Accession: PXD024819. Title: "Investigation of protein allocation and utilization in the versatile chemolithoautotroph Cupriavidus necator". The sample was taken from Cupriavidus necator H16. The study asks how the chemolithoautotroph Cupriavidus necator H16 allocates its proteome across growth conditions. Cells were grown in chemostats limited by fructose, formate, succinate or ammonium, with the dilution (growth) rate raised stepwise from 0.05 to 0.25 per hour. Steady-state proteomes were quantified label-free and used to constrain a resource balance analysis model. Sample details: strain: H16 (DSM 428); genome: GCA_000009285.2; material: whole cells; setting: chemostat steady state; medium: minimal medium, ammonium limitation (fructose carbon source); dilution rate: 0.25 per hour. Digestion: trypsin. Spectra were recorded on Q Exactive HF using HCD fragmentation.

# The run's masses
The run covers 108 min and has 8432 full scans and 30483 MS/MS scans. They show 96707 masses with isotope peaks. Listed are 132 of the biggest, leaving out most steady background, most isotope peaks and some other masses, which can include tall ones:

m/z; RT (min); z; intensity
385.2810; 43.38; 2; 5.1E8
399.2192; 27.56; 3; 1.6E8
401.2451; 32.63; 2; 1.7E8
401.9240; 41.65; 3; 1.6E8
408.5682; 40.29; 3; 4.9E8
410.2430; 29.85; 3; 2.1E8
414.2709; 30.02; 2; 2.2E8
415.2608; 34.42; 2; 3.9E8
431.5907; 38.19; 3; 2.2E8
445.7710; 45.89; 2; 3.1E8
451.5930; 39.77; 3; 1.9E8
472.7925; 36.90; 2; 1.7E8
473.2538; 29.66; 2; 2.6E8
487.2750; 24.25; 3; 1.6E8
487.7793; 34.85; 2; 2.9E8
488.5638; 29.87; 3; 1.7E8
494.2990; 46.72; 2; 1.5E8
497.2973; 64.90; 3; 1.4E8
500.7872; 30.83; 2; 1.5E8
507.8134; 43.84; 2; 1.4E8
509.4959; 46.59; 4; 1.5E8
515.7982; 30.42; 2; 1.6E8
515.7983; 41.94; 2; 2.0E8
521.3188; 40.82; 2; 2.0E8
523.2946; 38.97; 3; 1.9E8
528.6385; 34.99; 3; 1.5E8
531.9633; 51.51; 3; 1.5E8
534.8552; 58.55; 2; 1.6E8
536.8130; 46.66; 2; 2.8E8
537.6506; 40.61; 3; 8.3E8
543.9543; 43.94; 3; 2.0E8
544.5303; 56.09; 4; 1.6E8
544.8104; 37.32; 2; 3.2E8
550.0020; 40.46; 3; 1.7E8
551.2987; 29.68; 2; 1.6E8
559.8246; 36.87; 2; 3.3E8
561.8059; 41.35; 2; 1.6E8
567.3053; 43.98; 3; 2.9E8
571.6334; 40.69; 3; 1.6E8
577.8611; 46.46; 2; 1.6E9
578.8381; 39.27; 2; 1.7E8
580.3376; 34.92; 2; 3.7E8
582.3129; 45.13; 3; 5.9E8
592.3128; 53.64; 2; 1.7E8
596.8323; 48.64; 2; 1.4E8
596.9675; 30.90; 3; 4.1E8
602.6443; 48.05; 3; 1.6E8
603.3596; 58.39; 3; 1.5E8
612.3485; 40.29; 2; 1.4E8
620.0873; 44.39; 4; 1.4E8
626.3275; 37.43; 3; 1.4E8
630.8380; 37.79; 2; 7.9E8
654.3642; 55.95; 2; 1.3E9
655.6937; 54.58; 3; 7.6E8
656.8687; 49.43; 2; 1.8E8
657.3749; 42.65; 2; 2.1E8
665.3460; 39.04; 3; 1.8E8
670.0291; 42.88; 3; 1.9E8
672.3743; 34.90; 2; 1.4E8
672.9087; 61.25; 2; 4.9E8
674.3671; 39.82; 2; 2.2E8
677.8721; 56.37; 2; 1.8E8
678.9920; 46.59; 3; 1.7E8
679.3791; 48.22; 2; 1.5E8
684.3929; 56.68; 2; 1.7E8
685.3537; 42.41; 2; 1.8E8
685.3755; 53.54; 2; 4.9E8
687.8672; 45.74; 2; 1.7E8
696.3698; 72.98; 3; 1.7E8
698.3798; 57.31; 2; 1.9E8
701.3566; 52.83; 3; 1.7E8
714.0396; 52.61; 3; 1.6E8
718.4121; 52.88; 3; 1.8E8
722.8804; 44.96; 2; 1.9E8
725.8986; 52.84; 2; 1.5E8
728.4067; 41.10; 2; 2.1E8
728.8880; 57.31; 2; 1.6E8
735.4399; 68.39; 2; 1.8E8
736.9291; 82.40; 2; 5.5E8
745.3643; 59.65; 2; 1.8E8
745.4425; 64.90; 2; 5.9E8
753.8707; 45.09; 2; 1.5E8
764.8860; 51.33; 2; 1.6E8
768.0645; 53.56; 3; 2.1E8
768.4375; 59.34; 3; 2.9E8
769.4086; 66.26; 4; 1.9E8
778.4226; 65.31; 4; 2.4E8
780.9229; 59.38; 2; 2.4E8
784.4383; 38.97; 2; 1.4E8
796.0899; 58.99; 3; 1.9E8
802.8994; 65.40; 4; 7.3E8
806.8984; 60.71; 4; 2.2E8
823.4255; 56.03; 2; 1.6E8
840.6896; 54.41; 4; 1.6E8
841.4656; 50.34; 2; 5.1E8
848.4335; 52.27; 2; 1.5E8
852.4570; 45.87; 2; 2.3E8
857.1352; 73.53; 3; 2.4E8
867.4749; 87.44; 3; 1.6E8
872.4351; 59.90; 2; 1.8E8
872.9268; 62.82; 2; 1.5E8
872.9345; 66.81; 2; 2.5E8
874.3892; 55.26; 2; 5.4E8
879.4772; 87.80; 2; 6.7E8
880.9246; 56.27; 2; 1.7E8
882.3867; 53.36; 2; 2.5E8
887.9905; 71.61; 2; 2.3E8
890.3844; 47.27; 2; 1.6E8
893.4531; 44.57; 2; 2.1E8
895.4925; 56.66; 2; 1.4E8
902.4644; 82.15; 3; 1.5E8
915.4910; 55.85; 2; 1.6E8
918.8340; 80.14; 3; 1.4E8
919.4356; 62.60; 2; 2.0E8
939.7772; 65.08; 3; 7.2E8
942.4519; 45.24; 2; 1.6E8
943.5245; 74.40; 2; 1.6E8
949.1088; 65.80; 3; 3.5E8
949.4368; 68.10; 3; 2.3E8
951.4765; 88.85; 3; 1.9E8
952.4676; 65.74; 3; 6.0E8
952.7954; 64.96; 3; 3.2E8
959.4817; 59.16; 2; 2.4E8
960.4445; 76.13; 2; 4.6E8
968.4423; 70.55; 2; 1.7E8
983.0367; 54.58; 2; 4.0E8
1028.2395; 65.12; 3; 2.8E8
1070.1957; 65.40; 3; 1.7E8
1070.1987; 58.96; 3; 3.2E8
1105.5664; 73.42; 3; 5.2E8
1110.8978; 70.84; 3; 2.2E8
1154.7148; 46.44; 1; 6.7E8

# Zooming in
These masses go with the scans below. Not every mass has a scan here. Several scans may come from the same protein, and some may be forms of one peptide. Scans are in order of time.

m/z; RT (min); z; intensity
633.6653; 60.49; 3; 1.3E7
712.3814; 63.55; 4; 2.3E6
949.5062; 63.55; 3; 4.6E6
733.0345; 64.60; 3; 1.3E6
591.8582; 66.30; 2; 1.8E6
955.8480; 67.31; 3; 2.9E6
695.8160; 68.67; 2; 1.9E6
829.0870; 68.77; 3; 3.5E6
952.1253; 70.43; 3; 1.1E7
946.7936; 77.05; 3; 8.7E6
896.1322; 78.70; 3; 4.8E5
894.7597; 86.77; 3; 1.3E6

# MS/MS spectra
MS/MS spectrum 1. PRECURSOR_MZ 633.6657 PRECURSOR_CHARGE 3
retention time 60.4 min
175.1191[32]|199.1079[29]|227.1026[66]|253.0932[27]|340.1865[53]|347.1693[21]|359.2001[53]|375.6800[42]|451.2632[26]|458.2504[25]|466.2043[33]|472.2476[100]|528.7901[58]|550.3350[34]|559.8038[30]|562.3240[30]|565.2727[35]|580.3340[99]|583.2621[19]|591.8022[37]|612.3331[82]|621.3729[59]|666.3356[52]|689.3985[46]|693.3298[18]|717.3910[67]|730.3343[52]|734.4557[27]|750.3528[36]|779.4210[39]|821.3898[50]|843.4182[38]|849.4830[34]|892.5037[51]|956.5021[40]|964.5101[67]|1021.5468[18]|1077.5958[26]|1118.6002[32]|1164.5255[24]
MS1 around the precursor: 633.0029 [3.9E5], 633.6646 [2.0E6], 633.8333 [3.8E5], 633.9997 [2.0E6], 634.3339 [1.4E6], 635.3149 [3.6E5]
Candidate: HGVGDVQGALDDLAVYLR at M+1
P(correct): 99%
From: Tetratricopeptide repeat protein (H16_A3629, Q0K5N5)
Assignments: 175.1191 (y1) | 347.1693 (b7^2+) | 375.6800 (b8^2+) | 451.2632 (y3) | 466.2043 (b5) | 550.3350 (y4) | 565.2727 (b6) | 621.3729 (y5) | 693.3298 (b7) | 734.4557 (y6) | 750.3528 (b8) | 821.3898 (b9) | 849.4830 (y7) | 964.5101 (y8) | 1077.5958 (y9) | 1164.5255 (b12)

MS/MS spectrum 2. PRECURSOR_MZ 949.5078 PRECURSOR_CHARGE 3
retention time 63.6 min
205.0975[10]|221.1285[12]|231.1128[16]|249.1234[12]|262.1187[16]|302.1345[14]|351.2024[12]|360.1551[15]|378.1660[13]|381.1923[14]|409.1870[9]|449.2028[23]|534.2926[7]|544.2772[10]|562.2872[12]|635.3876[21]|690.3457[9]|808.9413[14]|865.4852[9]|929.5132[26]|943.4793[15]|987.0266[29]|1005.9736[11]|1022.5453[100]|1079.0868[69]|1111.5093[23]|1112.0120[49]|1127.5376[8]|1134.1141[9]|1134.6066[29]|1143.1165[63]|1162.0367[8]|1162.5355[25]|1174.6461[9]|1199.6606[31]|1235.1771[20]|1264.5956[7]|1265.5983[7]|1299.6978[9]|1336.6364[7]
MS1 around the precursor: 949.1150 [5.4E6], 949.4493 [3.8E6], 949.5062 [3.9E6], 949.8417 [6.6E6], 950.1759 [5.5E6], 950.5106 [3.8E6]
Candidate: FTEALQIADQLSQARPEVVDFVTLR
P(correct): 99%
From: Tetratricopeptide repeat protein (H16_A3629, Q0K5N5)
Assignments: 221.1285 (a2) | 231.1128 (b2-18) | 249.1234 (b2) | 302.1345 (int(TEA)) | 360.1551 (b3-18) | 378.1660 (b3) | 449.2028 (b4) | 534.2926 (a5) | 544.2772 (b5-18) | 562.2872 (b5) | 635.3876 (y5) | 690.3457 (b6) | 808.9413 (y14^2+) | 865.4852 (y15^2+) | 929.5132 (y16^2+) | 987.0266 (y17^2+) | 1022.5453 (y18^2+) | 1079.0868 (y19^2+) | 1134.1141 (y20-18^2+) | 1134.6066 (y20-17^2+) | 1143.1165 (y20^2+) | 1174.6461 (y10) | 1199.6606 (y21^2+) | 1235.1771 (y22^2+) | 1299.6978 (y23^2+)

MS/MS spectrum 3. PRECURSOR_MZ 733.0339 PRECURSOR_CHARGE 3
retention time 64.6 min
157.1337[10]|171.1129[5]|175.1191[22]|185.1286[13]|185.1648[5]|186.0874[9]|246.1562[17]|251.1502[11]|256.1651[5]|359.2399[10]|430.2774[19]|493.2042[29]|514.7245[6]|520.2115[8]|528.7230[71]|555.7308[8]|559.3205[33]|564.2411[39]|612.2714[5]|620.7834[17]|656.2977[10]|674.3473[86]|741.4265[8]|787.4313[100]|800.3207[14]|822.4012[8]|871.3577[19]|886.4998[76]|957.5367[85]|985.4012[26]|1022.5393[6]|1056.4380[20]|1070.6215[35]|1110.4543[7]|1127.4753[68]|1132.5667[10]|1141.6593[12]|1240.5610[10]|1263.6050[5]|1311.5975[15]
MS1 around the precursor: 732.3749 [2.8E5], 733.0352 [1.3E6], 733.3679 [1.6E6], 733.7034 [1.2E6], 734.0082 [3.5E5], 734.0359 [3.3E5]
Candidate: LHFDN(deam)GDANAALAVLDEALAR
P(correct): 90%
From: Tetratricopeptide repeat protein (H16_A3629, Q0K5N5)
Assignments: 157.1337 (int(AL-28)) | 171.1129 (int(AV)) | 175.1191 (y1) | 185.1286 (int(AL)) | 186.0874 (int(AN)) | 246.1562 (y2) | 251.1502 (b2) | 256.1651 (int(AAL)) | 359.2399 (y3) | 430.2774 (y4) | 493.2042 (b9^2+) | 520.2115 (b10-17^2+) | 528.7230 (b10^2+) | 555.7308 (b11-17^2+) | 559.3205 (y5) | 564.2411 (b11^2+) | 612.2714 (b12-17^2+) | 620.7834 (b12^2+) | 656.2977 (b13^2+) | 674.3473 (y6) | 787.4313 (y7) | 800.3207 (b7) | 871.3577 (b8) | 886.4998 (y8) | 957.5367 (y9) | 985.4012 (b9) | 1056.4380 (b10) | 1070.6215 (y10) | 1110.4543 (b11-17) | 1127.4753 (b11) | 1141.6593 (y11) | 1240.5610 (b12) | 1311.5975 (b13)

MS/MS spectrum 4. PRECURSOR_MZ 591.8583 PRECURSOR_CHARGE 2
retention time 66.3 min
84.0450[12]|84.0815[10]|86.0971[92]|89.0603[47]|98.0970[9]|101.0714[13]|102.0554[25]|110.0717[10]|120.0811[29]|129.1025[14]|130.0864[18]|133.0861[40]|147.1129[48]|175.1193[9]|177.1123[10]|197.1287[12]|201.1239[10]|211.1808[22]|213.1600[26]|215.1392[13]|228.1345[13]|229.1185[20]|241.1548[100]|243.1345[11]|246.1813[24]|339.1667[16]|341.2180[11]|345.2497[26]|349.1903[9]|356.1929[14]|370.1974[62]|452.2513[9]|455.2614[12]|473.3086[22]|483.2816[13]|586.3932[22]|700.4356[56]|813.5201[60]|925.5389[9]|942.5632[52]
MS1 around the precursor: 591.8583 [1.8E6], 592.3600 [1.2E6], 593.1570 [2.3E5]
Candidate: unidentified

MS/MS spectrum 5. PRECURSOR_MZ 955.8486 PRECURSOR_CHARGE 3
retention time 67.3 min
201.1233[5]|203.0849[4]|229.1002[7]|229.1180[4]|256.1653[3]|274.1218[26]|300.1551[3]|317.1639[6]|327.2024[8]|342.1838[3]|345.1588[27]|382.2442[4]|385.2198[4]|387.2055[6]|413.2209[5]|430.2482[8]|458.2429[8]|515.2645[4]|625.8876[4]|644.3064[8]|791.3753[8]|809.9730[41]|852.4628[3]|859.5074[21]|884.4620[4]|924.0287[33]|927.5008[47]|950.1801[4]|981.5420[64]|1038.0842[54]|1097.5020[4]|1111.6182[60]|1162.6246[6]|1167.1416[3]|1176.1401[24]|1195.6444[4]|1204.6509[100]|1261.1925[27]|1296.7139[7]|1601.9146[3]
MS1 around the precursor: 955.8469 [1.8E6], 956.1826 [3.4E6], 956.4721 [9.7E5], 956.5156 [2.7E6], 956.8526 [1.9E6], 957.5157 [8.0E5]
Candidate: AAMALGEFIDEVPAAEAALRPVLVQAGR
P(correct): 90%
From: Tetratricopeptide repeat protein (H16_A3629, Q0K5N5)
Assignments: 201.1233 (int(ID-28)) | 203.0849 (int(AM)) | 229.1180 (int(ID)) | 256.1653 (int(AAL)) | 274.1218 (b3) | 300.1551 (int(LGE)) | 317.1639 (a4) | 345.1588 (b4) | 387.2055 (int(AMAL)) | 430.2482 (a5) | 458.2429 (b5) | 515.2645 (b6) | 625.8876 (y12^2+) | 644.3064 (b7) | 791.3753 (b8) | 809.9730 (y16^2+) | 859.5074 (y17^2+) | 924.0287 (y18^2+) | 950.1801 (prec-17^3+) | 981.5420 (y19^2+) | 1038.0842 (y20^2+) | 1111.6182 (y21^2+) | 1167.1416 (y22-18^2+) | 1176.1401 (y22^2+) | 1195.6444 (y23-18^2+) | 1204.6509 (y23^2+) | 1261.1925 (y24^2+) | 1296.7139 (y25^2+) | 1601.9146 (y16-17)

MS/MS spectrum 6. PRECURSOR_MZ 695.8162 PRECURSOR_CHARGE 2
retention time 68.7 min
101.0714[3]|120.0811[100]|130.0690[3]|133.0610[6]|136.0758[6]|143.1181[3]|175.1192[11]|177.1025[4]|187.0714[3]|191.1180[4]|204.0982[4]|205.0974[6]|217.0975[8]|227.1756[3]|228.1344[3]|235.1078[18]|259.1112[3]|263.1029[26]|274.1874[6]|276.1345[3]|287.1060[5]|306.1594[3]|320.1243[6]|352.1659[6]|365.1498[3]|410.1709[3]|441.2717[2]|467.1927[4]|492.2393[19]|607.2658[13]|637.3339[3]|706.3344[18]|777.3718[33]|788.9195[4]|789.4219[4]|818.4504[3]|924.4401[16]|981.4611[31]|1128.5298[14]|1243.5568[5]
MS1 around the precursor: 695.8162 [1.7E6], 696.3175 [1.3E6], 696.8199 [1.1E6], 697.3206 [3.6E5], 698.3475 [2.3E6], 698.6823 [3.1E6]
Candidate: FDFGFAVDWMR
P(correct): 99%
From: 3-Hydroxyisobutyrate dehydrogenase (H16_B1657, Q0K0N2)
Assignments: 120.0811 (imm. F) | 175.1192 (y1) | 177.1025 (int(FG-28)) | 205.0974 (int(FG)) | 235.1078 (a2) | 263.1029 (b2) | 276.1345 (int(GFA)) | 306.1594 (y2) | 320.1243 (int(DFG)) | 352.1659 (int(FGF)) | 410.1709 (b3) | 467.1927 (b4) | 492.2393 (y3) | 607.2658 (y4) | 706.3344 (y5) | 777.3718 (y6) | 924.4401 (y7) | 981.4611 (y8) | 1128.5298 (y9) | 1243.5568 (y10)

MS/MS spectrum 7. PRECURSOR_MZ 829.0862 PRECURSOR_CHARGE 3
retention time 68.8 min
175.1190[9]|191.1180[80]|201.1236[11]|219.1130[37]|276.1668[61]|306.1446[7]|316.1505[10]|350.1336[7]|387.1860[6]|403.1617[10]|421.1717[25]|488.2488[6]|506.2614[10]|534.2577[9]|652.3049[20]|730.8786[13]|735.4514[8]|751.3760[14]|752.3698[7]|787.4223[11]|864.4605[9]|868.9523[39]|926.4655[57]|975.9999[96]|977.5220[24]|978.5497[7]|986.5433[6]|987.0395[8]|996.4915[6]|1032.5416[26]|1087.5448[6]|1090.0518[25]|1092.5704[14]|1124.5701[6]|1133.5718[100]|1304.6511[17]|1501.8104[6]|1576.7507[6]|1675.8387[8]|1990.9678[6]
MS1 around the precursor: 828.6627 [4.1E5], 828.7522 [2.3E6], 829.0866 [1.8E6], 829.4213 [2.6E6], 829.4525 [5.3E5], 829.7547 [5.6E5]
Candidate: AFSDIVDYLRPDDLLVFNDTR at M+1
P(correct): 99%
From: S-adenosylmethionine:tRNA ribosyltransferase-isomerase (queA, Q0K734)
Assignments: 175.1190 (y1) | 191.1180 (a2) | 219.1130 (b2) | 276.1668 (y2) | 306.1446 (b3) | 316.1505 (int(SDI)) | 350.1336 (int(FSD)) | 403.1617 (b4-18) | 421.1717 (b4) | 506.2614 (a5) | 534.2577 (b5) | 652.3049 (y5) | 730.8786 (y12^2+) | 751.3760 (y6) | 787.4223 (y13^2+) | 864.4605 (y7) | 868.9523 (y14^2+) | 926.4655 (y15^2+) | 975.9999 (y16^2+) | 1032.5416 (y17^2+) | 1090.0518 (y18^2+) | 1092.5704 (y9) | 1124.5701 (y19-18^2+) | 1133.5718 (y19^2+) | 1304.6511 (y11)

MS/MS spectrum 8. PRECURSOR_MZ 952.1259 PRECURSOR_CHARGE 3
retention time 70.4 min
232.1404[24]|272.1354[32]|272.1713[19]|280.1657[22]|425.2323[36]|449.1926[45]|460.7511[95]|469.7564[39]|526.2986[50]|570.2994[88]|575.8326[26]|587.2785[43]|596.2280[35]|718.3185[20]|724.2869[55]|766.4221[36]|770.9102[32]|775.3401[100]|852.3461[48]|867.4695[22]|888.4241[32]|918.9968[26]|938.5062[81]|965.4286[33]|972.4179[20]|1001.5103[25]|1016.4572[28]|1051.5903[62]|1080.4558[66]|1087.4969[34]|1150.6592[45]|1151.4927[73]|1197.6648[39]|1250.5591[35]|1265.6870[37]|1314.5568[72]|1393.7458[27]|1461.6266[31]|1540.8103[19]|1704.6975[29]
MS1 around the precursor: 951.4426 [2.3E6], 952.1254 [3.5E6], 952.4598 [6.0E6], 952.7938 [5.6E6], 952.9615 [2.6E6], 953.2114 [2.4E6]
Candidate: RN(deam)GAGLPVTALVDQFYADLQQM(ox)GC(cam)GR
P(correct): 95%
From: 3-Hydroxyisobutyrate dehydrogenase (H16_B1657, Q0K0N2)
Assignments: 232.1404 (y2) | 272.1354 (b2) | 425.2323 (b9-18^2+) | 449.1926 (y4) | 460.7511 (b10-18^2+) | 469.7564 (b10^2+) | 526.2986 (b11^2+) | 570.2994 (b6) | 575.8326 (b12^2+) | 596.2280 (y5) | 724.2869 (y6) | 766.4221 (b8) | 770.9102 (b15^2+) | 852.3461 (y7) | 867.4695 (b9) | 938.5062 (b10) | 965.4286 (y8) | 1016.4572 (y9-64) | 1051.5903 (b11) | 1080.4558 (y9) | 1087.4969 (y10-64) | 1150.6592 (b12) | 1151.4927 (y10) | 1250.5591 (y11-64) | 1265.6870 (b13) | 1314.5568 (y11) | 1393.7458 (b14) | 1461.6266 (y12) | 1540.8103 (b15) | 1704.6975 (y14)

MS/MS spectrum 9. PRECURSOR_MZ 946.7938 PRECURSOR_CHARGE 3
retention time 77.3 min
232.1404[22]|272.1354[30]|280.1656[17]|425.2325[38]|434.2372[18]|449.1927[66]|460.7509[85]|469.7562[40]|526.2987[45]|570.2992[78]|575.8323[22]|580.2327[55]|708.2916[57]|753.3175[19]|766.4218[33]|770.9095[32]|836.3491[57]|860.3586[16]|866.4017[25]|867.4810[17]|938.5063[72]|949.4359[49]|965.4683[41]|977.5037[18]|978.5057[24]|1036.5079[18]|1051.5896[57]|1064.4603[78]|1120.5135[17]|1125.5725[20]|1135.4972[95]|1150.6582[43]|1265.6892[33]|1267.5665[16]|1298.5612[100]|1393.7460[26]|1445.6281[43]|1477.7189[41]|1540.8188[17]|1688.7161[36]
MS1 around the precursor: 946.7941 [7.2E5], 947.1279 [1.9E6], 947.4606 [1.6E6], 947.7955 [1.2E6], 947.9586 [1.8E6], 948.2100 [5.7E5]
Compared with scan 8, this peptide measures about 16.00 Da lighter. Recurring here: scan 8's b12, b12^2+, b13, b14, b15, b15^2+, y2 and y4. Moved by the same mass: scan 8's y5 to 580.2327, y6 to 708.2916, y7 to 836.3491, y8 to 949.4359, y9 to 1064.4603.
Candidate: RN(deam)GAGLPVTALVDQFYADLQQMGC(cam)GR
P(correct): 95%
From: 3-Hydroxyisobutyrate dehydrogenase (H16_B1657, Q0K0N2)
Assignments: 232.1404 (y2) | 272.1354 (b2) | 425.2325 (b9-18^2+) | 434.2372 (b9^2+) | 449.1927 (y4) | 460.7509 (b10-18^2+) | 469.7562 (b10^2+) | 526.2987 (b11^2+) | 570.2992 (b6) | 575.8323 (b12^2+) | 580.2327 (y5) | 708.2916 (y6) | 766.4218 (b8) | 770.9095 (b15^2+) | 836.3491 (y7) | 938.5063 (b10) | 949.4359 (y8) | 1051.5896 (b11) | 1064.4603 (y9) | 1135.4972 (y10) | 1150.6582 (b12) | 1265.6892 (b13) | 1298.5612 (y11) | 1393.7460 (b14) | 1445.6281 (y12) | 1540.8188 (b15) | 1688.7161 (y14)

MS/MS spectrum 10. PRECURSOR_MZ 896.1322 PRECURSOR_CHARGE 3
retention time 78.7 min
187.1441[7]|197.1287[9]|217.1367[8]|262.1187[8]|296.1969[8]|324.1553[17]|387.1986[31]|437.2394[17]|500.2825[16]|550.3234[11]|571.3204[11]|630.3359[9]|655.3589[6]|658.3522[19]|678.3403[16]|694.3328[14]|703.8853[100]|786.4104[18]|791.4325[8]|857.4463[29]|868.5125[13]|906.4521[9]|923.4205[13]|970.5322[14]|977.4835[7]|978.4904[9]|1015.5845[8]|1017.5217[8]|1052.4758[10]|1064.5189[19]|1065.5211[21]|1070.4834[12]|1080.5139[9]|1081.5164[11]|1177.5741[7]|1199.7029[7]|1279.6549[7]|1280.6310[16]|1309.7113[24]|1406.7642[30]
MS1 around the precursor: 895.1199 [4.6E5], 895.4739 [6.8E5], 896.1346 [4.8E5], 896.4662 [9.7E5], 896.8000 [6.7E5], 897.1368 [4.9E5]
Candidate: MLTLSDFDFPLPPELIAQSALPDR
P(correct): 90%
From: S-adenosylmethionine:tRNA ribosyltransferase-isomerase (queA, Q0K734)
Assignments: 217.1367 (a2) | 324.1553 (int(PPE)) | 387.1986 (y3) | 437.2394 (int(LPPE)) | 500.2825 (y4) | 550.3234 (int(PPELI)) | 571.3204 (y5) | 655.3589 (y12^2+) | 658.3522 (y6) | 703.8853 (y13^2+) | 786.4104 (y7) | 857.4463 (y8) | 923.4205 (b8) | 970.5322 (y9) | 1052.4758 (b9-18) | 1070.4834 (b9) | 1280.6310 (b11) | 1309.7113 (y12) | 1406.7642 (y13)

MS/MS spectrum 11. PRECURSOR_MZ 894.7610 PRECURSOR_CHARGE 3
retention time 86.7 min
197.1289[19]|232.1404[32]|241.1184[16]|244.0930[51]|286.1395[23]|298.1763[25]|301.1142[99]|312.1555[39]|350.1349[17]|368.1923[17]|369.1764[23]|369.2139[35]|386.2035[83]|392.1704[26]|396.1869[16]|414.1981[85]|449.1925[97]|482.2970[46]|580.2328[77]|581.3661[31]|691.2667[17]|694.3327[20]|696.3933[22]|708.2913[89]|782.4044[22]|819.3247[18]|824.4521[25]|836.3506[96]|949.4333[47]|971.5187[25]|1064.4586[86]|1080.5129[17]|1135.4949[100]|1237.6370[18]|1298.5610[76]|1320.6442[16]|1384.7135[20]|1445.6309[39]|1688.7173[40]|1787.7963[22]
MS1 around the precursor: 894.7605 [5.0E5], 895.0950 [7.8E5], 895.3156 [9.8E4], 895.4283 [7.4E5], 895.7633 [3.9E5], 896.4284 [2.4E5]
Compared with scan 9, this peptide measures about 156.10 Da lighter. Shared peaks include scan 9's y6, y7, y8, y9, y10, y11, y12 and y14. Moved by the same mass: that scan's b6 to 414.1981 (b5 here), b10 to 782.4044 (b9 here), b14 to 1237.6370 (b13 here), b15 to 1384.7135 (b14 here).
Candidate: N(deam)GAGLPVTALVDQFYADLQQMGC(cam)GR
P(correct): 90%
From: 3-Hydroxyisobutyrate dehydrogenase (H16_B1657, Q0K0N2)
Assignments: 197.1289 (int(PV)) | 232.1404 (y2) | 244.0930 (b3) | 298.1763 (int(PVT)) | 301.1142 (b4) | 350.1349 (int(YAD)) | 369.2139 (int(PVTA)) | 386.2035 (a5) | 392.1704 (y3) | 396.1869 (b5-18) | 414.1981 (b5) | 449.1925 (y4) | 482.2970 (int(PVTAL)) | 580.2328 (y5) | 581.3661 (int(PVTALV)) | 691.2667 (y6-17) | 708.2913 (y6) | 782.4044 (b9) | 819.3247 (y7-17) | 836.3506 (y7) | 949.4333 (y8) | 1064.4586 (y9) | 1135.4949 (y10) | 1237.6370 (b13) | 1298.5610 (y11) | 1384.7135 (b14) | 1445.6309 (y12) | 1688.7173 (y14) | 1787.7963 (y15)

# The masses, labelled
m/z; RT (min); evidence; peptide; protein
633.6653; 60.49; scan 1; HGVGDVQGALDDLAVYLR at M+1; Tetratricopeptide repeat protein (Q0K5N5)
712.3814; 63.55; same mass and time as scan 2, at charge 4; FTEALQIADQLSQARPEVVDFVTLR; Tetratricopeptide repeat protein (Q0K5N5)
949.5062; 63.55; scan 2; FTEALQIADQLSQARPEVVDFVTLR; Tetratricopeptide repeat protein (Q0K5N5)
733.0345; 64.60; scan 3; LHFDN(deam)GDANAALAVLDEALAR; Tetratricopeptide repeat protein (Q0K5N5)
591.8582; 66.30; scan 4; not assigned; -
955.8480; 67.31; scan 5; AAMALGEFIDEVPAAEAALRPVLVQAGR; Tetratricopeptide repeat protein (Q0K5N5)
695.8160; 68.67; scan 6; FDFGFAVDWMR; 3-Hydroxyisobutyrate dehydrogenase (Q0K0N2)
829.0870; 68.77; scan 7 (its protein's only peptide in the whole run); AFSDIVDYLRPDDLLVFNDTR at M+1; queA (rests on one peptide)
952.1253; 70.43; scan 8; RN(deam)GAGLPVTALVDQFYADLQQM(ox)GC(cam)GR; 3-Hydroxyisobutyrate dehydrogenase (Q0K0N2)
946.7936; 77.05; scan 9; RN(deam)GAGLPVTALVDQFYADLQQMGC(cam)GR; 3-Hydroxyisobutyrate dehydrogenase (Q0K0N2)
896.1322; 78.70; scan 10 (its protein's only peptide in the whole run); MLTLSDFDFPLPPELIAQSALPDR; queA (rests on one peptide)
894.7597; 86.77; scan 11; N(deam)GAGLPVTALVDQFYADLQQMGC(cam)GR; 3-Hydroxyisobutyrate dehydrogenase (Q0K0N2)

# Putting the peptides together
- Scans 1, 2, 3 and 5: 4 peptides of Tetratricopeptide repeat protein (H16_A3629, Q0K5N5). These scans cover residues 20-44, 47-67, 232-249 and 300-327 of its 654 residues.
- Scans 6, 8, 9 and 11: 3 peptides of 3-Hydroxyisobutyrate dehydrogenase (H16_B1657, Q0K0N2). These scans cover residues 228-238 and 250-275 of its 292 residues.
- Scans 7 and 10: 2 peptides of S-adenosylmethionine:tRNA ribosyltransferase-isomerase (queA, Q0K734). These scans cover residues 1-24 and 50-70 of its 352 residues.